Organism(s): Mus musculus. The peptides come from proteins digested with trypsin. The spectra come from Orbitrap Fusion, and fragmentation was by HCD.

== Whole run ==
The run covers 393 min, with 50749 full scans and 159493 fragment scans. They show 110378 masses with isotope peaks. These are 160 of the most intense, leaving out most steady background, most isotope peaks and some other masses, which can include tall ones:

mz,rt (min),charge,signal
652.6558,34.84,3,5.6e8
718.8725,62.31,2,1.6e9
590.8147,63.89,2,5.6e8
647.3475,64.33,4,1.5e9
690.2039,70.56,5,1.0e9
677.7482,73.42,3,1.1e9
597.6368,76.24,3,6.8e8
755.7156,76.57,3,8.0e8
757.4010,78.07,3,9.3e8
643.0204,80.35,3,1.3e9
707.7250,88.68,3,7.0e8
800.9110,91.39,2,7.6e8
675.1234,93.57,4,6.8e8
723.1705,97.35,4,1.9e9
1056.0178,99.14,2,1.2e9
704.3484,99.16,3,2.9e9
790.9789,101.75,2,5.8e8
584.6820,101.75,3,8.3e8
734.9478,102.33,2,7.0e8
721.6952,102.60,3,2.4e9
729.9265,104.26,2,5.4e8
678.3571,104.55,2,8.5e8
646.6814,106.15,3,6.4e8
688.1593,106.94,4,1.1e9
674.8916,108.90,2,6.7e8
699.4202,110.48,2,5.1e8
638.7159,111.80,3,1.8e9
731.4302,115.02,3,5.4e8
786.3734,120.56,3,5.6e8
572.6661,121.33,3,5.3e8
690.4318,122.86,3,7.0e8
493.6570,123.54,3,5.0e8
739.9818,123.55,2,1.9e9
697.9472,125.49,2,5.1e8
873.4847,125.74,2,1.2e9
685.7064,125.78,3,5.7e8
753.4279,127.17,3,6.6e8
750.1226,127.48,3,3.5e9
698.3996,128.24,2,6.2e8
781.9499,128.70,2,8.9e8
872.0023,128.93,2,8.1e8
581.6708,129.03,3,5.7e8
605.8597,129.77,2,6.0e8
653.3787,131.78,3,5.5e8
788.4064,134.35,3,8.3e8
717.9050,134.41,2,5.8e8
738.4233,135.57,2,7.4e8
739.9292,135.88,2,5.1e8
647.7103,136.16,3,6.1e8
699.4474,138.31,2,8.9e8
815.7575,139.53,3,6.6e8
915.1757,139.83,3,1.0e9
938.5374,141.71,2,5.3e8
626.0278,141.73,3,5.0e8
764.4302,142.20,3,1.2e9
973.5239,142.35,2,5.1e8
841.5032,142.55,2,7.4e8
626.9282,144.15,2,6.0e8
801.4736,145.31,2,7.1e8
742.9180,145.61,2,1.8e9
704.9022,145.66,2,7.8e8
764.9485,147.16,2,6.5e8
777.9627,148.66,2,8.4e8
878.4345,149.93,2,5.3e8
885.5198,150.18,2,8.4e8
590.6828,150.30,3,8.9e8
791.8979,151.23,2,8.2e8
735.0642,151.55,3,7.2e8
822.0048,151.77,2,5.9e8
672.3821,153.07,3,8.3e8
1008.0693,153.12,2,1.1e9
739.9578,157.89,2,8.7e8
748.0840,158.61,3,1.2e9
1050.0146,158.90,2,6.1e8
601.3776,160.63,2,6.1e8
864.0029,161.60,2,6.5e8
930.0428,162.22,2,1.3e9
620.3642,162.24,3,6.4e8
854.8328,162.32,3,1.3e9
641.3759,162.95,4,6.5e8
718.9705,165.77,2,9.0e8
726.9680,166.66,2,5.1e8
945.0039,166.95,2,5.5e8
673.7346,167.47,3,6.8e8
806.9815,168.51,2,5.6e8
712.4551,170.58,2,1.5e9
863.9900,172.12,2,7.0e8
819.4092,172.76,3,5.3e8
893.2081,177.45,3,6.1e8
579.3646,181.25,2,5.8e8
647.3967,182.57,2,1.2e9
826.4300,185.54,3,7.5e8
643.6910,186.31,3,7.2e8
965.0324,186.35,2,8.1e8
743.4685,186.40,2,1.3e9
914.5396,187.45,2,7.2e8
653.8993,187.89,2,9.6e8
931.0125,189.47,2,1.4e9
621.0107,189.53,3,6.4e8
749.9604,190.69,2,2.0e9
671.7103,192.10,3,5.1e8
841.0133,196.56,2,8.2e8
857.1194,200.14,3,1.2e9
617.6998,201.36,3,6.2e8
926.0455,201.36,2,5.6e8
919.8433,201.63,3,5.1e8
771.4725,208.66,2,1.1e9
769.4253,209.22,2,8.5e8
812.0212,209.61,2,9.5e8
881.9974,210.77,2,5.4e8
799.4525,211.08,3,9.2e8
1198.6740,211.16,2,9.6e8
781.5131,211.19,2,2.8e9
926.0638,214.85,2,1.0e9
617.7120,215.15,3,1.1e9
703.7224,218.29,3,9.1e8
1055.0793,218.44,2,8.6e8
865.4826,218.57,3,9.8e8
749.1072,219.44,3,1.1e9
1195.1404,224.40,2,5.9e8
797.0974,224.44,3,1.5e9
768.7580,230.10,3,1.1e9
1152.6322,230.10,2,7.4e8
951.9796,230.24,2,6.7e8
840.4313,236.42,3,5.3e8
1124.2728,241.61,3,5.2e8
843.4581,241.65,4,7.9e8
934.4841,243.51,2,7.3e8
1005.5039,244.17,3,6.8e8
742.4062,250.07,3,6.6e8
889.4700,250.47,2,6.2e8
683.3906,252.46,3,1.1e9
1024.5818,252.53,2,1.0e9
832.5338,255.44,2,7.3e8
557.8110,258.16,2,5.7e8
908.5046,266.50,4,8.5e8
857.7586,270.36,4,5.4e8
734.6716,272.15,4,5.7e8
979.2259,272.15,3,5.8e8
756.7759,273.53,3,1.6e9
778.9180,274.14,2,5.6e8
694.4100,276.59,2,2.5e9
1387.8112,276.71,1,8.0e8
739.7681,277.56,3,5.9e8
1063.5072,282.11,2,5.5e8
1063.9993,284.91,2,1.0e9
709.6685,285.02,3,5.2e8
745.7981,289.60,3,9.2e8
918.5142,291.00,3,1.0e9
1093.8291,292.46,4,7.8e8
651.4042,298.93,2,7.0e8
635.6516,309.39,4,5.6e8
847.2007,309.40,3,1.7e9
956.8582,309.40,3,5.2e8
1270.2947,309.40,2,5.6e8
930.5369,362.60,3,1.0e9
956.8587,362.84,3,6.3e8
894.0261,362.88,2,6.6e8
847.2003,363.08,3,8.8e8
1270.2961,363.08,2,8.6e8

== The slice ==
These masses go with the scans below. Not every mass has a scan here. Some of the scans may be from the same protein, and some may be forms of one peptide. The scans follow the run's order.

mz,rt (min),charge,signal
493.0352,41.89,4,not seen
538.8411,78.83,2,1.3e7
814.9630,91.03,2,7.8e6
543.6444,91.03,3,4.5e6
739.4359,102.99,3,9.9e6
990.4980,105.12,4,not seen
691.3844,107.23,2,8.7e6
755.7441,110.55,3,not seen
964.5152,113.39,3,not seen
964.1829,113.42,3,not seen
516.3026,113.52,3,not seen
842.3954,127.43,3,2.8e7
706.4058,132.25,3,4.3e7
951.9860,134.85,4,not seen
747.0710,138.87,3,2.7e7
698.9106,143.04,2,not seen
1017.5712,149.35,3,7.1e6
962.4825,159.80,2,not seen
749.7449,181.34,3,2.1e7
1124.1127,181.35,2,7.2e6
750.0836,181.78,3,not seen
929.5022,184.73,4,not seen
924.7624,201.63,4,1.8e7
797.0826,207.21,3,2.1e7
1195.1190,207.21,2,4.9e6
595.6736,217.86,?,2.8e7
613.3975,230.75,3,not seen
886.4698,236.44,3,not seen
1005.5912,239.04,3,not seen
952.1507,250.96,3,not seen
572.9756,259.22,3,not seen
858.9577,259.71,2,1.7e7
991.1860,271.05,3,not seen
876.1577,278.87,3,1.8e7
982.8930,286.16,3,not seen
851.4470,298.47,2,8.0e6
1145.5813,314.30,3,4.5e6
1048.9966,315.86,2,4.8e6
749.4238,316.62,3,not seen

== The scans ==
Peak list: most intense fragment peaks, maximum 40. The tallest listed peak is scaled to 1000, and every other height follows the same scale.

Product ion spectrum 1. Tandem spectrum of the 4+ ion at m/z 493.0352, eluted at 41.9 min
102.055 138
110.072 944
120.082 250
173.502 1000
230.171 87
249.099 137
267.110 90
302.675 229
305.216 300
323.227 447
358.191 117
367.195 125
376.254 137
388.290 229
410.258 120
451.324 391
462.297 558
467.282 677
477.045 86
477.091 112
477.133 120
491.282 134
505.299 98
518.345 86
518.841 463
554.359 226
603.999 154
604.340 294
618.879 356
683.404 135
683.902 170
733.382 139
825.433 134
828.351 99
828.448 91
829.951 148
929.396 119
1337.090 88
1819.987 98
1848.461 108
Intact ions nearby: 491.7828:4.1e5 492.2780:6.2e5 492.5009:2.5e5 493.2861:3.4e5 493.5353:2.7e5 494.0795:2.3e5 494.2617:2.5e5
Rank 1: (+304.21)-LQEK(+304.21)EEC(+57.02)LRR (fairly high, 90%)
Interpreted peaks:
604.340: y4
302.675: y4 2+
733.382: y5
367.195: y5 2+
554.359: b4 2+
618.879: b5 2+
683.404: b6 2+
358.191: y5-H2O 2+
102.055: E immonium
305.216: whole tag
683.902: b6 2+ iso1

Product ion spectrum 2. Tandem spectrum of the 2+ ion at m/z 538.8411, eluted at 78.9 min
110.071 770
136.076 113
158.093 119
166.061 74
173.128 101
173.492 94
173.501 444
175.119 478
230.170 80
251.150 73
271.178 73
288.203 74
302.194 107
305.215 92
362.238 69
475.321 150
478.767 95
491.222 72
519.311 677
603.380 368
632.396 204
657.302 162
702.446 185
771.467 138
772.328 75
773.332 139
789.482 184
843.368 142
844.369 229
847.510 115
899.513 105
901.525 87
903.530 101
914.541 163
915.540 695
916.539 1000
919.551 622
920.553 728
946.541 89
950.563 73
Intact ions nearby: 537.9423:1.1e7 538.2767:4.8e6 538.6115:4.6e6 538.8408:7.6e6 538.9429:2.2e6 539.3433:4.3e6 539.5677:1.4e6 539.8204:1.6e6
Rank 1: (+304.21)-GLQVSIR (high, 99%)
Interpreted peaks:
175.119: y1
288.203: y2
362.238: b1
475.321: b2
603.380: b3
702.446: b4
789.482: b5
158.093: y1-NH3
271.178: y2-NH3
771.467: b5-H2O
305.215: whole tag

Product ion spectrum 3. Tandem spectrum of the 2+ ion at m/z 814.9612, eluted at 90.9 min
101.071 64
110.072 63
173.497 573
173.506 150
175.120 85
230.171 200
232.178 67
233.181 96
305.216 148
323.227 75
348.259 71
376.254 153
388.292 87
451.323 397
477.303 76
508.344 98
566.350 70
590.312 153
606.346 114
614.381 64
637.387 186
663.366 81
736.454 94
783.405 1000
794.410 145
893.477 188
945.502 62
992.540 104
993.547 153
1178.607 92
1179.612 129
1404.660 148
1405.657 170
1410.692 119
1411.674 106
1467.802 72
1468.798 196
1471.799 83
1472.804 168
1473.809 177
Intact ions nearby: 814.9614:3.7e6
Rank 1: (+304.21)-ATEGMVVADK(+304.21) (high, 99%)
Interpreted peaks:
451.323: y1
566.350: y2
637.387: y3
736.454: y4
376.254: b1
477.303: b2
606.346: b3
663.366: b4
794.410: b5
893.477: b6
992.540: b7
1178.607: b9
348.259: a1
305.216: whole tag
1179.612: b9 iso1

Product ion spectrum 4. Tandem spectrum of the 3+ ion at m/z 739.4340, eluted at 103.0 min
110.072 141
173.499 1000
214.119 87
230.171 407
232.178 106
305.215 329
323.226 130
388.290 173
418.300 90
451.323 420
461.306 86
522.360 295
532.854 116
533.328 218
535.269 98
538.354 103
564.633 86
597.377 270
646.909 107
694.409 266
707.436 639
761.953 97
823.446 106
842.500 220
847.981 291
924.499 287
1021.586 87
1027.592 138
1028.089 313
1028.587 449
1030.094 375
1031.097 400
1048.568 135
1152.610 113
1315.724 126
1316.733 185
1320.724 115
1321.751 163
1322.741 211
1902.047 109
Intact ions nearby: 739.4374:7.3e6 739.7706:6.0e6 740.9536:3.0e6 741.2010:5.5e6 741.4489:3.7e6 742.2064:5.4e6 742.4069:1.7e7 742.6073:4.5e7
Rank 1: (+304.21)-IDK(+304.21)VEVTEGDAK(+304.21) (high, 99%)
Interpreted peaks:
451.323: y1
522.360: y2
694.409: y4
823.446: y5
924.499: y6
1152.610: y8
842.500: y10 2+
418.300: b1
533.328: b2
532.854: b4 2+
597.377: b5 2+
646.909: b6 2+
761.953: b8 2+
847.981: b10 2+
305.215: whole tag

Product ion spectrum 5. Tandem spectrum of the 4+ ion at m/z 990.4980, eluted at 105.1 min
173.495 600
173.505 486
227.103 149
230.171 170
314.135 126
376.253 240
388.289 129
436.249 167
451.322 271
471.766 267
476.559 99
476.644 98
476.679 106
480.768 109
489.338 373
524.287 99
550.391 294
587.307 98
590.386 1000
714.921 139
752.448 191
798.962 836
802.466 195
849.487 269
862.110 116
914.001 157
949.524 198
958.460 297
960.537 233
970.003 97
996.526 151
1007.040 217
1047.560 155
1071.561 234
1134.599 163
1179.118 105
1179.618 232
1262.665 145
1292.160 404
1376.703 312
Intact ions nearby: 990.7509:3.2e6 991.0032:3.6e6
Rank 1: (+304.21)-ALTPDSASSGANPESQEDAETPAK(+304.21)EDSDVK(+304.21) (high, 99%)
Interpreted peaks:
451.322: y1
550.391: y2
752.448: y4
996.526: y6
714.921: y7 2+
798.962: y9 2+
849.487: y10 2+
914.001: y11 2+
949.524: y12 2+
1007.040: y13 2+
1071.561: y14 2+
1179.118: y16 2+
1292.160: y18 2+
376.253: b1
489.338: b2
590.386: b3
802.466: b5
960.537: b7
1047.560: b8
1134.599: b9
1262.665: b11
1376.703: b12
227.103: int. PE
314.135: int. TPD
1179.618: y16 2+ iso1

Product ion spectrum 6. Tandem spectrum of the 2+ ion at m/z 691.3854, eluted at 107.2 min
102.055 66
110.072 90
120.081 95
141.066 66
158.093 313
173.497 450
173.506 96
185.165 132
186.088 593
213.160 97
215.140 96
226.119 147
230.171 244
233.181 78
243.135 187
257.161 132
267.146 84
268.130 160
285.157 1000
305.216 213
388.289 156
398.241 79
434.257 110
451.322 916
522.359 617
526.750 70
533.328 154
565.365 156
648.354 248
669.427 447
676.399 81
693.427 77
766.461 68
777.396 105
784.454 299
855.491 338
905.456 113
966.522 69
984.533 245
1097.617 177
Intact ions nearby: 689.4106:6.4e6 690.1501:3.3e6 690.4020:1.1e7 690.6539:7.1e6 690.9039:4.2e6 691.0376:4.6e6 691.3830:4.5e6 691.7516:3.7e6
Rank 1: NAVLEADFAK(+304.21) (high, 99%)
Interpreted peaks:
451.322: y1
522.359: y2
669.427: y3
784.454: y4
855.491: y5
984.533: y6
1097.617: y7
186.088: b2
285.157: b3
398.241: b4
966.522: y6-H2O
267.146: b3-H2O
268.130: b3-NH3
158.093: a2
257.161: a3
185.165: int. VL-CO
213.160: int. VL
215.140: int. LE-CO
243.135: int. LE
102.055: E immonium
120.081: F immonium
305.216: whole tag

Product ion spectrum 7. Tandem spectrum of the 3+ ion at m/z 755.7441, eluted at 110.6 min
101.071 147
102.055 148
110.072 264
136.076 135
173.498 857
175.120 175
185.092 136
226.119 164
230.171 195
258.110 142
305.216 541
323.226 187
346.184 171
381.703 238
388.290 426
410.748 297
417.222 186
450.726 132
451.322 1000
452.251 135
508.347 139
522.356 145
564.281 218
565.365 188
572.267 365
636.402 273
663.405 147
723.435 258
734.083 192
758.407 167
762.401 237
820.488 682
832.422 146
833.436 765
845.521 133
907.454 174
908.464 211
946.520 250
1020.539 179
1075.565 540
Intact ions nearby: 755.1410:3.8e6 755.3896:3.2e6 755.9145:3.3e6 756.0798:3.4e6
Rank 1: (+304.21)-EQEAAIEIQEPSANK(+304.21) (high, 99%)
Interpreted peaks:
451.322: y1
565.365: y2
636.402: y3
723.435: y4
820.488: y5
410.748: y5 2+
762.401: b4
833.436: b5
946.520: b6
1075.565: b7
185.092: int. PS
258.110: int. QE
101.071: Q immonium
102.055: E immonium
305.216: whole tag

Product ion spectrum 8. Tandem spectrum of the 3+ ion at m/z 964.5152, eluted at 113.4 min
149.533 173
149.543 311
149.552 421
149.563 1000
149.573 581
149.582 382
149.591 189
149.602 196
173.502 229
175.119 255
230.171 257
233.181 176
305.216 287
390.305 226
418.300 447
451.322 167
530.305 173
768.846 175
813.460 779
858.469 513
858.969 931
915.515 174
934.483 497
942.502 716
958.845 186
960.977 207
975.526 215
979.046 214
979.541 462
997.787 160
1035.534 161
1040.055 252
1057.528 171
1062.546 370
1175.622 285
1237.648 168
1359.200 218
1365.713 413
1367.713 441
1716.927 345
Rank 1: no peptide assigned

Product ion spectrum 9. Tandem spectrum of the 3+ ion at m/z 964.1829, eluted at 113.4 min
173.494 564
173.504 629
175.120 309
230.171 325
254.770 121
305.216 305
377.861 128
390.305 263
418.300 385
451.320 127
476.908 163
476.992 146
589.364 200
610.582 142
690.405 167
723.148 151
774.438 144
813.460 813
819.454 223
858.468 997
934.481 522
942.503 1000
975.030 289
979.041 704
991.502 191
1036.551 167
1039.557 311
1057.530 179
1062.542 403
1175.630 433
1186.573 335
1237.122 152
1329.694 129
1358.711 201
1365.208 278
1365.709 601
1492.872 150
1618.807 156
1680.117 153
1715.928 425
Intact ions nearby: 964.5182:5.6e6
Rank 1: (+304.21)-IGNTEDGALPK(+304.21)EDEPSVGQVAR (high, 99%)
Interpreted peaks:
175.120: y1
813.460: y8
942.503: y9
1057.530: y10
1186.573: y11
1715.928: y13
858.468: y13 2+
979.041: y16 2+
1036.551: y17 2+
1237.122: y21 2+
418.300: b1
589.364: b3
819.454: b5
934.481: b6
991.502: b7
1062.542: b8
1175.630: b9
975.030: b13 2+
1039.557: b14 2+
1358.711: b21 2+
390.305: a1
774.438: int. PK(+304.21)ED
305.216: whole tag

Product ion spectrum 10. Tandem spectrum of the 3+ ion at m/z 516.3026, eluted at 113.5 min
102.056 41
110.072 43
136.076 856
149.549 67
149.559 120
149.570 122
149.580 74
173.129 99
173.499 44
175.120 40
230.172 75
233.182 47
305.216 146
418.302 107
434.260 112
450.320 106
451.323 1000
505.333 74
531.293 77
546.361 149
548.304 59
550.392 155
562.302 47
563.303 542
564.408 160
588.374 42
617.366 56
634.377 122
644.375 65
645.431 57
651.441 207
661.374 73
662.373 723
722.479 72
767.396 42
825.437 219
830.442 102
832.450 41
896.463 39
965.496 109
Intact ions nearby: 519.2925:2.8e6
Rank 1: (+304.21)-EEVYASLK(+304.21) (high, 99%)
Interpreted peaks:
451.323: y1
564.408: y2
651.441: y3
722.479: y4
434.260: b1
563.303: b2
662.373: b3
825.437: b4
965.496: b6-H2O
634.377: a3
102.056: E immonium
136.076: Y immonium
305.216: whole tag

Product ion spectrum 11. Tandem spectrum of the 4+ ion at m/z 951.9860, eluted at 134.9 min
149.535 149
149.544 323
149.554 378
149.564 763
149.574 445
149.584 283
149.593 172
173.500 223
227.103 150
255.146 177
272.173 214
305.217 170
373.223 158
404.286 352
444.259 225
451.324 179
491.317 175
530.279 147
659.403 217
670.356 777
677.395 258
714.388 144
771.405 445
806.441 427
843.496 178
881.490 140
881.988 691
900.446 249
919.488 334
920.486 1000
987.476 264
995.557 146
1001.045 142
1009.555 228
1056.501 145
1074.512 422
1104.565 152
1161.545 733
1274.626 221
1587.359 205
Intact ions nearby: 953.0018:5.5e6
Rank 1: (+304.21)-VSWENPSPEK(+304.21)PSAPESAQLSSSETPEATPR as its M+1 isotope (high, 98%)
Interpreted peaks:
272.173: y2
373.223: y3
444.259: y4
670.356: y6
771.405: y7
900.446: y8
987.476: y9
1074.512: y10
1161.545: y11
1274.626: y12
404.286: b1
491.317: b2
677.395: b3
806.441: b4
920.486: b5
1104.565: b7
881.988: b10 2+
1009.555: b13 2+
255.146: y2-NH3
1056.501: y10-H2O
1001.045: b13-NH3 2+
227.103: int. PE
659.403: int. PEK(+304.21)
843.496: int. PSPEK(+304.21)
305.217: whole tag

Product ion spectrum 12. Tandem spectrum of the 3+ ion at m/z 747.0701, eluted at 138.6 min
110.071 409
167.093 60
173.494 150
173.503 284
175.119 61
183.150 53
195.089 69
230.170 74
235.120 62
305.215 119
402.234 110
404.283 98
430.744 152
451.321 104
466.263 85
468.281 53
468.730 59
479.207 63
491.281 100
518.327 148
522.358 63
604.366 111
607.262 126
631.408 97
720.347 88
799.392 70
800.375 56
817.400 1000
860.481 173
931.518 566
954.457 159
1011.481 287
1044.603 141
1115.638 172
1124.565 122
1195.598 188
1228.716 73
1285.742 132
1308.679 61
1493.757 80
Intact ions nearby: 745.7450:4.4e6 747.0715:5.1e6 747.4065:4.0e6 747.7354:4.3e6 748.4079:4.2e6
Rank 1: (+304.21)-VNIDGGAIALGHPLGASGC(+57.02)R (high, 99%)
Interpreted peaks:
175.119: y1
479.207: y4
607.262: y6
720.347: y7
817.400: y8
954.457: y9
1011.481: y10
1124.565: y11
1195.598: y12
1308.679: y13
1493.757: y16
404.283: b1
518.327: b2
631.408: b3
860.481: b6
931.518: b7
1044.603: b8
1115.638: b9
1228.716: b10
1285.742: b11
799.392: y8-H2O
800.375: y8-NH3
468.730: y9-H2O 2+
167.093: int. GH-CO
195.089: int. GH
235.120: int. HP
110.071: H immonium
305.215: whole tag

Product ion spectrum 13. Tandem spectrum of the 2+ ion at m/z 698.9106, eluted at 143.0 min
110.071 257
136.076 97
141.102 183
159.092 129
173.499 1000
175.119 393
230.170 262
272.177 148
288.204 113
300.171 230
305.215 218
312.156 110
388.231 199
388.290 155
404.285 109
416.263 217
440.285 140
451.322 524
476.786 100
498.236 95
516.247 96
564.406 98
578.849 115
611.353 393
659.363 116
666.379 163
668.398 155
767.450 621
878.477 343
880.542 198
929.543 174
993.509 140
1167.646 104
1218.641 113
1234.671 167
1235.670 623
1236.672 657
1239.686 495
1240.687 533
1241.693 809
Rank 1: (+304.21)-YSLVLENVR (high, 99%)
Interpreted peaks:
175.119: y1
388.231: y3
929.543: y8
668.398: b3
767.450: b4
880.542: b5
440.285: a1
136.076: Y immonium
305.215: whole tag

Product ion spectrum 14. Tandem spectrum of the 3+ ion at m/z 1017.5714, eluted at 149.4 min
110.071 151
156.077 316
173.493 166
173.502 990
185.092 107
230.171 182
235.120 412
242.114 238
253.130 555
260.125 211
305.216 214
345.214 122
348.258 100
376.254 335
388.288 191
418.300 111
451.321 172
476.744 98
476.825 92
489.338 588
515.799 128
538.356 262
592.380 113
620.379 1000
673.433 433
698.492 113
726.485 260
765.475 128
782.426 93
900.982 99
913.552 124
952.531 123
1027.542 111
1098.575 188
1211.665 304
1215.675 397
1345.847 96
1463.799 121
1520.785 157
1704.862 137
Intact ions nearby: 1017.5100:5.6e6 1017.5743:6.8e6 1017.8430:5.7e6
Rank 1: (+304.21)-ALMPPVK(+304.21)PSPGPETSAVEDSK(+304.21) as its M+1 isotope (high, 99%)
Interpreted peaks:
451.321: y1
538.356: y2
782.426: y4
952.531: y6
1520.785: y12
1704.862: y14
1215.675: y18 2+
376.254: b1
489.338: b2
620.379: b3
913.552: b6
1345.847: b7
673.433: b7 2+
765.475: b9 2+
348.258: a1
592.380: a3
185.092: int. PS
242.114: int. SPG
260.125: int. TSA
726.485: int. PPVK(+304.21)
305.216: whole tag

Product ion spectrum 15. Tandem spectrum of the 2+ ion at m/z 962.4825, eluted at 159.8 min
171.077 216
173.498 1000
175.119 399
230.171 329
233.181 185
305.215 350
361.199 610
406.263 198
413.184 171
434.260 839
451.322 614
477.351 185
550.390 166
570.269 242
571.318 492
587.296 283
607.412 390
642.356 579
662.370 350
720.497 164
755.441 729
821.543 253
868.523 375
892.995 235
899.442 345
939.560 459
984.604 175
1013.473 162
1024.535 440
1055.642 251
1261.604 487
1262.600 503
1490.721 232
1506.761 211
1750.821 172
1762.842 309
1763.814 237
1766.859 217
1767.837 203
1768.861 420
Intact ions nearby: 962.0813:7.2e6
Rank 1: (+304.21)-ELDTFNPNTPEWR as its M+1 isotope (high, 99%)
Interpreted peaks:
175.119: y1
361.199: y2
587.296: y4
899.442: y7
1013.473: y8
1261.604: y10
434.260: b1
662.370: b3
1024.535: b6
570.269: y4-NH3
406.263: a1
413.184: int. PEW
305.215: whole tag
1262.600: y10 iso1

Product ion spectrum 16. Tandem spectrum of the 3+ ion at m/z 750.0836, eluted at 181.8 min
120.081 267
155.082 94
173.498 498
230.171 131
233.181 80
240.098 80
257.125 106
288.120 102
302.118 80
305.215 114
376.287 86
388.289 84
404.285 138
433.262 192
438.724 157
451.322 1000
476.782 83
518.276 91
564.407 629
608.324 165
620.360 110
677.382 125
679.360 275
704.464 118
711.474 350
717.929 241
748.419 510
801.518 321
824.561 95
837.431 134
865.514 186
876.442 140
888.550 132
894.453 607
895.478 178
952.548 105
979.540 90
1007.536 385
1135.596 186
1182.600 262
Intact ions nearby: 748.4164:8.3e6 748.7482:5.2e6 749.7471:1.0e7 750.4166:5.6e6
Rank 1: (+304.21)-SSEAASGIQQC(+57.02)LFLK(+304.21) as its M+1 isotope (high, 99%)
Interpreted peaks:
451.322: y1
564.407: y2
711.474: y3
824.561: y4
608.324: b3
679.360: b4
837.431: b6
894.453: b7
1007.536: b8
1135.596: b9
876.442: b7-H2O
979.540: a8
257.125: int. QQ
288.120: int. SEA
120.081: F immonium
305.215: whole tag

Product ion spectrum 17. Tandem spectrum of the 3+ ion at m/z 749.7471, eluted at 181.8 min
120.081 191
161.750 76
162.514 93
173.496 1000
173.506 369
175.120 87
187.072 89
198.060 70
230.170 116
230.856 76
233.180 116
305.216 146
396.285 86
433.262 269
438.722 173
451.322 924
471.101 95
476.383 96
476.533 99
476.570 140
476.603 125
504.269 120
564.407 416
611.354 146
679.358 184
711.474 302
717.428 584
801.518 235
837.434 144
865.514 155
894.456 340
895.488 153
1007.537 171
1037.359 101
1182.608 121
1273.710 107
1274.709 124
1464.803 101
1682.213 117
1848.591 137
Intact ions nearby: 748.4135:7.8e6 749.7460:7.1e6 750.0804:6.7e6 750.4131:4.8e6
Rank 1: (+304.21)-SSEAASGIQQC(+57.02)LFLK(+304.21) (high, 99%)
Interpreted peaks:
451.322: y1
564.407: y2
711.474: y3
679.358: b4
837.434: b6
894.456: b7
1007.537: b8
120.081: F immonium
305.216: whole tag

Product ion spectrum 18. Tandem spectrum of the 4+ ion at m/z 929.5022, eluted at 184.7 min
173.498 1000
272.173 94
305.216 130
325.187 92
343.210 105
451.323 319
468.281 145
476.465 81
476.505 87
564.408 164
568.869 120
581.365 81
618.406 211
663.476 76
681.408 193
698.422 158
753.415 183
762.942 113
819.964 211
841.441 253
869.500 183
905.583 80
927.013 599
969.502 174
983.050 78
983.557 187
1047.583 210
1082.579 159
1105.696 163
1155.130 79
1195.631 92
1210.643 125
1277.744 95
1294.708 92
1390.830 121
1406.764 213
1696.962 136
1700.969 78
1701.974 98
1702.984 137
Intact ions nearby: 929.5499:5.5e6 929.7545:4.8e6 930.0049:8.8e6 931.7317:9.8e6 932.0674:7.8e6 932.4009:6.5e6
Rank 1: (+304.21)-K(+304.21)VVSNVC(+57.02)EGGVDLQQSPVQLQC(+57.02)PLQAPR (high, 99%)
Interpreted peaks:
272.173: y2
343.210: y3
681.408: y6
841.441: y7
969.502: y8
1082.579: y9
1210.643: y10
1406.764: y12
568.869: b5 2+
618.406: b6 2+
698.422: b7 2+
762.942: b8 2+
819.964: b10 2+
869.500: b11 2+
927.013: b12 2+
983.557: b13 2+
1047.583: b14 2+
1155.130: b16 2+
325.187: int. PVQ
305.216: whole tag
Further peaks fit a co-eluting peptide: (+304.21)-YLGDLSGGQVLK(+304.21)/2 at m/z 929.55, with y1 451.323, y2 564.408, b2 581.365, y3 663.476, b4 753.415, y6 905.583, y8 1105.696, b9 1195.631, y10 1277.744, b10 1294.708, y11 1390.830

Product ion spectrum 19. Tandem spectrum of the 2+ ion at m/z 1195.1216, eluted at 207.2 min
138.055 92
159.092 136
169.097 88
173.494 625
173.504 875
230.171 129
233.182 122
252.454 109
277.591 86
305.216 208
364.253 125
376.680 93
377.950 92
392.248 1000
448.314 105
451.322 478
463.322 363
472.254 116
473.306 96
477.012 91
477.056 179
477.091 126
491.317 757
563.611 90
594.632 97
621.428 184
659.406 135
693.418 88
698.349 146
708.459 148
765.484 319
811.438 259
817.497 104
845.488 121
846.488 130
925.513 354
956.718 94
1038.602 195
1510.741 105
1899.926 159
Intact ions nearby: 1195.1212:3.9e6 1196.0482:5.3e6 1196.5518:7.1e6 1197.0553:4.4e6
Rank 1: (+304.21)-SVPAWSC(+57.02)QMIC(+57.02)GSGLK(+304.21) (high, 99%)
Interpreted peaks:
451.322: y1
621.428: y3
708.459: y4
765.484: y5
925.513: y6
1038.602: y7
392.248: b1
491.317: b2
659.406: b4
845.488: b5
473.306: b2-H2O
364.253: a1
463.322: a2
817.497: a5
169.097: int. PA
159.092: W immonium
305.216: whole tag
846.488: b5 iso1

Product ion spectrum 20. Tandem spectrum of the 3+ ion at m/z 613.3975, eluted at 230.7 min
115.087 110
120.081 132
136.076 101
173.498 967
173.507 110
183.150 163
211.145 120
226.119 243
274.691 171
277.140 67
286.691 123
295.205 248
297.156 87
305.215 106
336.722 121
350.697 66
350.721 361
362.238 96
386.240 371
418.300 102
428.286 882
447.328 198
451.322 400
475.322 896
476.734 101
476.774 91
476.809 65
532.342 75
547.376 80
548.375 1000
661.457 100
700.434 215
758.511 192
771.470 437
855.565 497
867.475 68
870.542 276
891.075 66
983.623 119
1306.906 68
Rank 1: (+304.21)-GIPQAVLPPLPK(+304.21) (high, 99%)
Interpreted peaks:
451.322: y1
548.375: y2
274.691: y2 2+
661.457: y3
758.511: y4
855.565: y5
428.286: y5 2+
362.238: b1
475.322: b2
700.434: b4
771.470: b5
870.542: b6
983.623: b7
447.328: a2
183.150: int. IP-CO
211.145: int. IP
226.119: int. PQ
297.156: int. PQA
305.215: whole tag

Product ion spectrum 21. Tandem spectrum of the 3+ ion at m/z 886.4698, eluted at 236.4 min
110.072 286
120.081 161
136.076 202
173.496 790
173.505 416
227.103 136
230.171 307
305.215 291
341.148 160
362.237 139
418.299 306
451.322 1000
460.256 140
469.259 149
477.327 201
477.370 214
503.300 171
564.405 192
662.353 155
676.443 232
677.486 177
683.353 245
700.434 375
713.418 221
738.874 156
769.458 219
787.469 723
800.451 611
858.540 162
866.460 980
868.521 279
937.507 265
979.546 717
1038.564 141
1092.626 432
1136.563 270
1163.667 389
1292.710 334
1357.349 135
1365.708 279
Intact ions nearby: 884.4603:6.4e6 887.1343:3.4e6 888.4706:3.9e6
Rank 1: (+304.21)-LGFEDLIAEPETTHSFDK(+304.21) (high, 99%)
Interpreted peaks:
451.322: y1
713.418: y3
800.451: y4
937.507: y5
469.259: y5 2+
1038.564: y6
1365.708: y9
683.353: y9 2+
418.299: b1
866.460: b5
979.546: b6
1092.626: b7
1163.667: b8
1292.710: b9
460.256: y5-H2O 2+
738.874: y10-H2O 2+
227.103: int. EP
110.072: H immonium
120.081: F immonium
305.215: whole tag

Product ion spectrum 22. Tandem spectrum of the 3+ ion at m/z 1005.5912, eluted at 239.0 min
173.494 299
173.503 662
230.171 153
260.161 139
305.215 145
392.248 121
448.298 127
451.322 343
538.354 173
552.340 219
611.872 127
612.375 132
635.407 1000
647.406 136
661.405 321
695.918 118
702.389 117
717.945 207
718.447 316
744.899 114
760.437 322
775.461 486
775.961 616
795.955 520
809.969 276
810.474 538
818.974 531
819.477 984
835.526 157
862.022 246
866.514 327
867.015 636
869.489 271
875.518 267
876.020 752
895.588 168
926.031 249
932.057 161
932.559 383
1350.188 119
Rank 1: (+304.21)-GK(+304.21)PPDVSTEAFLTNLSIPSK(+304.21) as its M+1 isotope (high, 98%)
Interpreted peaks:
451.322: y1
538.354: y2
635.407: y3
835.526: y5
552.340: b5 2+
695.918: b8 2+
760.437: b9 2+
795.955: b10 2+
869.489: b11 2+
926.031: b12 2+
305.215: whole tag

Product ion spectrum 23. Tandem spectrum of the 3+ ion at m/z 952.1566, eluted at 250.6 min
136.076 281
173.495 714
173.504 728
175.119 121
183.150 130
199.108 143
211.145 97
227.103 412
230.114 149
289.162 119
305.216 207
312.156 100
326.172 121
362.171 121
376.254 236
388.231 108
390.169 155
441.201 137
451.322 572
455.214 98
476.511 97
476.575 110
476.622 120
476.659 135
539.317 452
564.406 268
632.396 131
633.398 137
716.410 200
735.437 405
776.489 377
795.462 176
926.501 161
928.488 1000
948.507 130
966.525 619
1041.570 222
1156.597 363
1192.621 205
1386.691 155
Rank 1: (+304.21)-AYPVSGSPEYLTEDLPDSIQVGGR (high, 99%)
Interpreted peaks:
175.119: y1
289.162: y3
388.231: y4
716.410: y7
928.488: y9
1041.570: y10
1156.597: y11
1386.691: y13
376.254: b1
539.317: b2
735.437: b4
966.525: b7
1192.621: b9
948.507: b7-H2O
183.150: int. LP-CO
199.108: int. PE-CO
211.145: int. LP
227.103: int. PE
326.172: int. DLP
390.169: int. PEY
441.201: int. DLPD
455.214: int. EDLP
136.076: Y immonium
305.216: whole tag

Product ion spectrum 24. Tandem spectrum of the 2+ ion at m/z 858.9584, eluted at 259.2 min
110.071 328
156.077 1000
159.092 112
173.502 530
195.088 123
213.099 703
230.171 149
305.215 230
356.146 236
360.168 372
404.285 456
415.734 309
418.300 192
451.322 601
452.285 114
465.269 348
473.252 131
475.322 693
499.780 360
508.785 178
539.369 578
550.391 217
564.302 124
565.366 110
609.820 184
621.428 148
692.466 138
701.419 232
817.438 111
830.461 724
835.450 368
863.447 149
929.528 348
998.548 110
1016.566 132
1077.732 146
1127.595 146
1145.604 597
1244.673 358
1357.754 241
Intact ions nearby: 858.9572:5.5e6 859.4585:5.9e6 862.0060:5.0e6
Rank 1: (+304.21)-VAPEEVSEVIFGH (high, 99%)
Interpreted peaks:
156.077: y1
213.099: y2
360.168: y3
473.252: y4
404.285: b1
475.322: b2
701.419: b4
830.461: b5
929.528: b6
1016.566: b7
1145.604: b8
1244.673: b9
1357.754: b10
195.088: y2-H2O
998.548: b7-H2O
1127.595: b8-H2O
356.146: int. PEE
110.071: H immonium
305.215: whole tag

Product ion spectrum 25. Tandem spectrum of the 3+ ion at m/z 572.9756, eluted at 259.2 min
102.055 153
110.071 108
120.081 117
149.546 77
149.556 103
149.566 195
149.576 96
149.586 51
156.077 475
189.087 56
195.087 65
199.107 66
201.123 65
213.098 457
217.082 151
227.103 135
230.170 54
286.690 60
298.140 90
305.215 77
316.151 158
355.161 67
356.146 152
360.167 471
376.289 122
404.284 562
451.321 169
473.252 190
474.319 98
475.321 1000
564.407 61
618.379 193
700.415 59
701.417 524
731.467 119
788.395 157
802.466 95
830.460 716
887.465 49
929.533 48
Same neutral mass as scan 24, in a different charge state and at about the same time. Recurring here: that scan's b2, b4, b5, b6, y1, y2, y3 and y4.
Rank 1: (+304.21)-VAPEEVSEVIFGH (high, 99%)
Interpreted peaks:
156.077: y1
213.098: y2
360.167: y3
473.252: y4
788.395: y7
887.465: y8
404.284: b1
475.321: b2
701.417: b4
830.460: b5
929.533: b6
195.087: y2-H2O
376.289: a1
802.466: a5
189.087: int. SE-CO
199.107: int. PE-CO
217.082: int. SE
227.103: int. PE
298.140: int. APE
316.151: int. EVS
356.146: int. PEE
102.055: E immonium
110.071: H immonium
120.081: F immonium
305.215: whole tag

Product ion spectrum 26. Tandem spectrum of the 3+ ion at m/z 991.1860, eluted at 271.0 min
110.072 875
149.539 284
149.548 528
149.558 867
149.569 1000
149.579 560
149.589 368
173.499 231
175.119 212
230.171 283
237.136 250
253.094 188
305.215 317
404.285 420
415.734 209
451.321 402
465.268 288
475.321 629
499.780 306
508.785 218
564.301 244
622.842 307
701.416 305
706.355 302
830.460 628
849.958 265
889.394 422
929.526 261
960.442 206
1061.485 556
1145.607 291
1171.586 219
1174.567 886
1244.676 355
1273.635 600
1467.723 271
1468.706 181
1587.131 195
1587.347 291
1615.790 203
Compared with scan 25, the neutral mass is about 1254.63 Da heavier. Shared peaks include that scan's b1, b2, b4, b5 and b6. Moved by the same mass: scan 25's y2 to 1467.723 (y14 here).
Rank 1: (+304.21)-VAPEEVSEVIFGHVLTAGC(+57.02)GQNPTR (fairly high, 90%)
Interpreted peaks:
175.119: y1
889.394: y8
960.442: y9
1061.485: y10
1174.567: y11
1273.635: y12
1467.723: y14
404.285: b1
475.321: b2
701.416: b4
830.460: b5
929.526: b6
1145.607: b8
1244.676: b9
849.958: b13 2+
237.136: int. HV
110.072: H immonium
305.215: whole tag

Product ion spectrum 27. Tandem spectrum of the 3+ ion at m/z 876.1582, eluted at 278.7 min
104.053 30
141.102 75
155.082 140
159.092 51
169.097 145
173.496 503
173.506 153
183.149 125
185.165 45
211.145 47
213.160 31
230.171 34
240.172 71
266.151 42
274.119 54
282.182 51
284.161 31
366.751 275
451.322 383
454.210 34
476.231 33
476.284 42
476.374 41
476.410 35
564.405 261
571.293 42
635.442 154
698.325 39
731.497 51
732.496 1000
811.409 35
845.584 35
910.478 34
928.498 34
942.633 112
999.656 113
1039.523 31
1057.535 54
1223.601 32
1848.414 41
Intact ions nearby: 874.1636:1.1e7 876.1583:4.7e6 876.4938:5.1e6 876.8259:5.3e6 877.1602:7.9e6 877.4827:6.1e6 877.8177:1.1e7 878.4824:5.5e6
Rank 1: IVSWSQAGVEPSVMGVGPIPAIK(+304.21) (fairly high, 90%)
Interpreted peaks:
451.322: y1
564.405: y2
635.442: y3
732.496: y4
366.751: y4 2+
845.584: y5
942.633: y6
999.656: y7
213.160: b2
928.498: b9
1057.535: b10
282.182: b3-H2O
811.409: b8-H2O
910.478: b9-H2O
1039.523: b10-H2O
1223.601: b12-H2O
185.165: a2
141.102: int. PA-CO
155.082: int. GP
169.097: int. PA
183.149: int. PI-CO
211.145: int. PI
266.151: int. PSV-H2O
274.119: int. SW
284.161: int. PSV
571.293: int. PSVMGV
104.053: M immonium
159.092: W immonium

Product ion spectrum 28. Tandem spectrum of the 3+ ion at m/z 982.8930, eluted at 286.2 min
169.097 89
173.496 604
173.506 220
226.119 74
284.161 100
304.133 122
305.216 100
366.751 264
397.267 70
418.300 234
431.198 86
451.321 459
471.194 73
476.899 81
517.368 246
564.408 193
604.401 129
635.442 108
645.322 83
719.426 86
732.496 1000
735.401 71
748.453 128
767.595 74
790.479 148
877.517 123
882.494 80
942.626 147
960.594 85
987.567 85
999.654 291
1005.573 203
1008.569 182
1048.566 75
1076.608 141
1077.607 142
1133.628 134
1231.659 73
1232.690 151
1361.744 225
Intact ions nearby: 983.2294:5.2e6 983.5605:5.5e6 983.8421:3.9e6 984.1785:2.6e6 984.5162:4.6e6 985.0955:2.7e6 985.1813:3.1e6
Against scan 27, this peptide measures about 320.20 Da heavier. Shared peaks include that scan's y1, y2, y3, y4, y4 2+, y6 and y7.
Rank 1: (+304.21)-IVSWSQAGVEPSVM(+15.99)GVGPIPAIK(+304.21) (high, 99%)
Interpreted peaks:
451.321: y1
564.408: y2
635.442: y3
732.496: y4
366.751: y4 2+
942.626: y6
999.654: y7
418.300: b1
517.368: b2
604.401: b3
790.479: b4
877.517: b5
1005.573: b6
1076.608: b7
1133.628: b8
1232.690: b9
1361.744: b10
987.567: b6-H2O
169.097: int. PA
284.161: int. PSV
304.133: int. VM(+15.99)G
431.198: int. PSVM(+15.99)
305.216: whole tag
1077.607: b7 iso1
Further peaks fit a co-eluting peptide: (+304.21)-GPFELEAFYSDPQGVPYPEAK(+304.21)/3 at m/z 983.84, with b4 735.401, y4 748.453, y6 1008.569, b7 1048.566

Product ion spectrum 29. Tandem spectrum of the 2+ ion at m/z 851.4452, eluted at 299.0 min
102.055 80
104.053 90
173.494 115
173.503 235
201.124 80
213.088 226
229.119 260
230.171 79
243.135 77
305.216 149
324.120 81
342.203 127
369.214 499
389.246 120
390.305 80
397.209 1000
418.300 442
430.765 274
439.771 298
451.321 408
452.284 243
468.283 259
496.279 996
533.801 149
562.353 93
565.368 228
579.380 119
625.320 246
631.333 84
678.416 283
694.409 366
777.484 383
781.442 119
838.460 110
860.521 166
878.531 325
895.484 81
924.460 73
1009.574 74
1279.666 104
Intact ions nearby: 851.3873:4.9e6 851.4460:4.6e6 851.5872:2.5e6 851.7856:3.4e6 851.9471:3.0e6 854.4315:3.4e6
Rank 1: (+304.21)-LPYVTMGSGSLAAM (fairly high, 90%)
Interpreted peaks:
418.300: b1
678.416: b3
777.484: b4
878.531: b5
1009.574: b6
860.521: b5-H2O
1279.666: b10-H2O
390.305: a1
104.053: M immonium
305.216: whole tag

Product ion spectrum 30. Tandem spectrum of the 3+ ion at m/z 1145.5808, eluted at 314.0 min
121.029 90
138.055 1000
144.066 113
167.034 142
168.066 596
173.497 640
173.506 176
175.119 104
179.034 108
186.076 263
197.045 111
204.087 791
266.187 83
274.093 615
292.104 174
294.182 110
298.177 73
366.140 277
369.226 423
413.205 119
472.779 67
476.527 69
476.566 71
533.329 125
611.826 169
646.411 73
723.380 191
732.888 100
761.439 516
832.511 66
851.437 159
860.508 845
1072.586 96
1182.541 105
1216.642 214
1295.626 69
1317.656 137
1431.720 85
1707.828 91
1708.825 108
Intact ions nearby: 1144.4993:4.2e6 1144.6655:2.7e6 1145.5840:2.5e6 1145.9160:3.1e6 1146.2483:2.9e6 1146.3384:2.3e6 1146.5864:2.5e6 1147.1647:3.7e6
Rank 1: (+304.21)-LDLDVPDSGPPVFAPLSDISEDQPQEPPR (fairly high, 90%)
Interpreted peaks:
175.119: y1
369.226: y3
723.380: y6
851.437: y7
1182.541: y10
1295.626: y11
1707.828: y15
533.329: b2
646.411: b3
761.439: b4
860.508: b5
1072.586: b7
1216.642: b9
832.511: a5
294.182: int. PPV
298.177: int. PLS
413.205: int. PLSD
1708.825: y15 iso1

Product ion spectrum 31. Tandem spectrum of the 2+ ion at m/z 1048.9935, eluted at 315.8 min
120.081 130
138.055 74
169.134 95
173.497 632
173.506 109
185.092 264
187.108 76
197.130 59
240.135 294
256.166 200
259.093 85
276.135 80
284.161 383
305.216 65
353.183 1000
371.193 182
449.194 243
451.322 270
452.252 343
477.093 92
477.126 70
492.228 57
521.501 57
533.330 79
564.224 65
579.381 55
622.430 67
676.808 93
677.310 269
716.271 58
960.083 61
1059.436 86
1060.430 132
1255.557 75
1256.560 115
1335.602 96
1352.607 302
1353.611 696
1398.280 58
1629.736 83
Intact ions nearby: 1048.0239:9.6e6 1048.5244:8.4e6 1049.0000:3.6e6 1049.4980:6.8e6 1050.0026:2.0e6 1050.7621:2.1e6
Rank 1: (+42.01)-AAVSVFQPPVGGFSFDNC(+57.02)R (fairly high, 90%)
Interpreted peaks:
449.194: y3
564.224: y4
1059.436: y9
1255.557: y11
1352.607: y12
676.808: y12 2+
185.092: b2
284.161: b3
371.193: b4
353.183: b4-H2O
452.252: b5-H2O
256.166: a3
169.134: int. PV-CO
187.108: int. VS
197.130: int. PV
276.135: int. FQ
120.081: F immonium
1256.560: y11 iso1

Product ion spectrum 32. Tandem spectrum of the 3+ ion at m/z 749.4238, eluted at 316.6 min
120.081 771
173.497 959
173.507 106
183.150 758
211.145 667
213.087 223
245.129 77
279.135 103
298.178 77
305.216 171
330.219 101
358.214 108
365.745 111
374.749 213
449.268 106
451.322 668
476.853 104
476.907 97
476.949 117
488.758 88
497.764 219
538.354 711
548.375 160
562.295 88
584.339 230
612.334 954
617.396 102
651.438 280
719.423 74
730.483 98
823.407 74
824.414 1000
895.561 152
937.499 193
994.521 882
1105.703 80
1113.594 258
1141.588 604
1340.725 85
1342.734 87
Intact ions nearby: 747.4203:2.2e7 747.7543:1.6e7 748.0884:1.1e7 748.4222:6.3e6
Rank 1: (+304.21)-SGYPDIGFPLFPLSK(+304.21) (fairly high, 90%)
Interpreted peaks:
451.322: y1
538.354: y2
651.438: y3
374.749: y4 2+
895.561: y5
1105.703: y7
449.268: b2
612.334: b3
824.414: b5
937.499: b6
994.521: b7
1141.588: b8
730.483: y4-H2O
365.745: y4-H2O 2+
584.339: a3
1113.594: a8
183.150: int. PL-CO
211.145: int. PL
213.087: int. PD
245.129: int. FP
298.178: int. PLS
358.214: int. FPL
120.081: F immonium
305.216: whole tag

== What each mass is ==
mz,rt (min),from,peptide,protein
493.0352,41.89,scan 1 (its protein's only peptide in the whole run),(+304.21)-LQEK(+304.21)EEC(+57.02)LRR,Mprip (rests on one peptide)
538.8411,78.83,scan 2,(+304.21)-GLQVSIR,Sorcs2
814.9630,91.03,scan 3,(+304.21)-ATEGMVVADK(+304.21),Psmb7
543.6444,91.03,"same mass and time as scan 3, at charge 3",(+304.21)-ATEGMVVADK(+304.21),Psmb7
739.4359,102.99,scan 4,(+304.21)-IDK(+304.21)VEVTEGDAK(+304.21),Phf3
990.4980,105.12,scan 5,(+304.21)-ALTPDSASSGANPESQEDAETPAK(+304.21)EDSDVK(+304.21),Plekho2
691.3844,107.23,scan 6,NAVLEADFAK(+304.21),Psmb7
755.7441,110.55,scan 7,(+304.21)-EQEAAIEIQEPSANK(+304.21),Phf3
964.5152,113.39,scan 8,unknown,-
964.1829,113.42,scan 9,(+304.21)-IGNTEDGALPK(+304.21)EDEPSVGQVAR,Ube2o
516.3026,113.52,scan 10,(+304.21)-EEVYASLK(+304.21),Phf3
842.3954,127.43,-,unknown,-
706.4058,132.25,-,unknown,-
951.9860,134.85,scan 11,(+304.21)-VSWENPSPEK(+304.21)PSAPESAQLSSSETPEATPR as its M+1 isotope,Plekho2
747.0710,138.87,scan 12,(+304.21)-VNIDGGAIALGHPLGASGC(+57.02)R,Acat2
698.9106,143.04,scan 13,(+304.21)-YSLVLENVR,Sorcs2
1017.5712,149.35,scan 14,(+304.21)-ALMPPVK(+304.21)PSPGPETSAVEDSK(+304.21) as its M+1 isotope,Plekho2
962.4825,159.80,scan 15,(+304.21)-ELDTFNPNTPEWR as its M+1 isotope,Sorcs2
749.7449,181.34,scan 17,(+304.21)-SSEAASGIQQC(+57.02)LFLK(+304.21),Trim32
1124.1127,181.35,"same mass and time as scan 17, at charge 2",(+304.21)-SSEAASGIQQC(+57.02)LFLK(+304.21),Trim32
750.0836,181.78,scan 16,(+304.21)-SSEAASGIQQC(+57.02)LFLK(+304.21) as its M+1 isotope,Trim32
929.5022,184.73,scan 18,(+304.21)-K(+304.21)VVSNVC(+57.02)EGGVDLQQSPVQLQC(+57.02)PLQAPR,Sorcs2
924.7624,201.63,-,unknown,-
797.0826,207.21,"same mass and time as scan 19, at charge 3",(+304.21)-SVPAWSC(+57.02)QMIC(+57.02)GSGLK(+304.21),Acat2
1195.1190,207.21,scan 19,(+304.21)-SVPAWSC(+57.02)QMIC(+57.02)GSGLK(+304.21),Acat2
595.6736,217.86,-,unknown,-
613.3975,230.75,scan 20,(+304.21)-GIPQAVLPPLPK(+304.21),Mbnl1
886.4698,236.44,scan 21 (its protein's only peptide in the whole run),(+304.21)-LGFEDLIAEPETTHSFDK(+304.21),Cav2 (rests on one peptide)
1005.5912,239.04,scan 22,(+304.21)-GK(+304.21)PPDVSTEAFLTNLSIPSK(+304.21) as its M+1 isotope,Phf3
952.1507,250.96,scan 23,(+304.21)-AYPVSGSPEYLTEDLPDSIQVGGR,Phf3
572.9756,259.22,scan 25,(+304.21)-VAPEEVSEVIFGH,Acat2
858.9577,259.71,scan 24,(+304.21)-VAPEEVSEVIFGH,Acat2
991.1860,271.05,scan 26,(+304.21)-VAPEEVSEVIFGHVLTAGC(+57.02)GQNPTR,Acat2
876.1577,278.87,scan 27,IVSWSQAGVEPSVMGVGPIPAIK(+304.21),Acat2
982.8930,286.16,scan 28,(+304.21)-IVSWSQAGVEPSVM(+15.99)GVGPIPAIK(+304.21),Acat2
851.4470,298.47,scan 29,(+304.21)-LPYVTMGSGSLAAM,Psmb7
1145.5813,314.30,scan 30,(+304.21)-LDLDVPDSGPPVFAPLSDISEDQPQEPPR,Plekho2
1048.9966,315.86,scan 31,(+42.01)-AAVSVFQPPVGGFSFDNC(+57.02)R,Psmb7
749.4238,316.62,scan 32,(+304.21)-SGYPDIGFPLFPLSK(+304.21),Ube2o

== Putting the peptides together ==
- Scans 2, 13, 15 and 18: 4 peptides of VPS10 domain-containing receptor SorCS2 (Sorcs2, Q9EPR5). These scans cover residues 424-432, 754-788 and 969-981 of its 1159 residues.
- Scans 3, 6, 29 and 31: 4 peptides of Proteasome subunit beta type-7 (Psmb7, P70195). These scans cover residues 2-20, 22-31, 63-72 and 165-178 of its 277 residues.
- Scans 4, 7, 10, 22 and 23: 5 peptides of PHD finger protein 3 (Phf3, B2RQG2). These scans cover residues 182-189, 1048-1062, 1204-1227, 1488-1499 and 1540-1559 of its 2025 residues.
- Scans 5, 11, 14 and 30: 4 peptides of Pleckstrin homology domain-containing family O member 2 (Plekho2, Q8K124). These scans cover residues 174-223, 231-260 and 273-302 of its 495 residues.
- Scans 9 and 32: 2 peptides of (E3-independent) E2 ubiquitin-conjugating enzyme UBE2O (Ube2o, Q6ZPJ3). These scans cover residues 657-678 and 1245-1259 of its 1288 residues.
- Scans 12, 19, 24, 25, 26, 27 and 28: 5 peptides of Acetyl-CoA acetyltransferase, cytosolic (Acat2, Q8CAY6). These scans cover residues 47-71, 82-97, 280-302 and 342-361 of its 397 residues.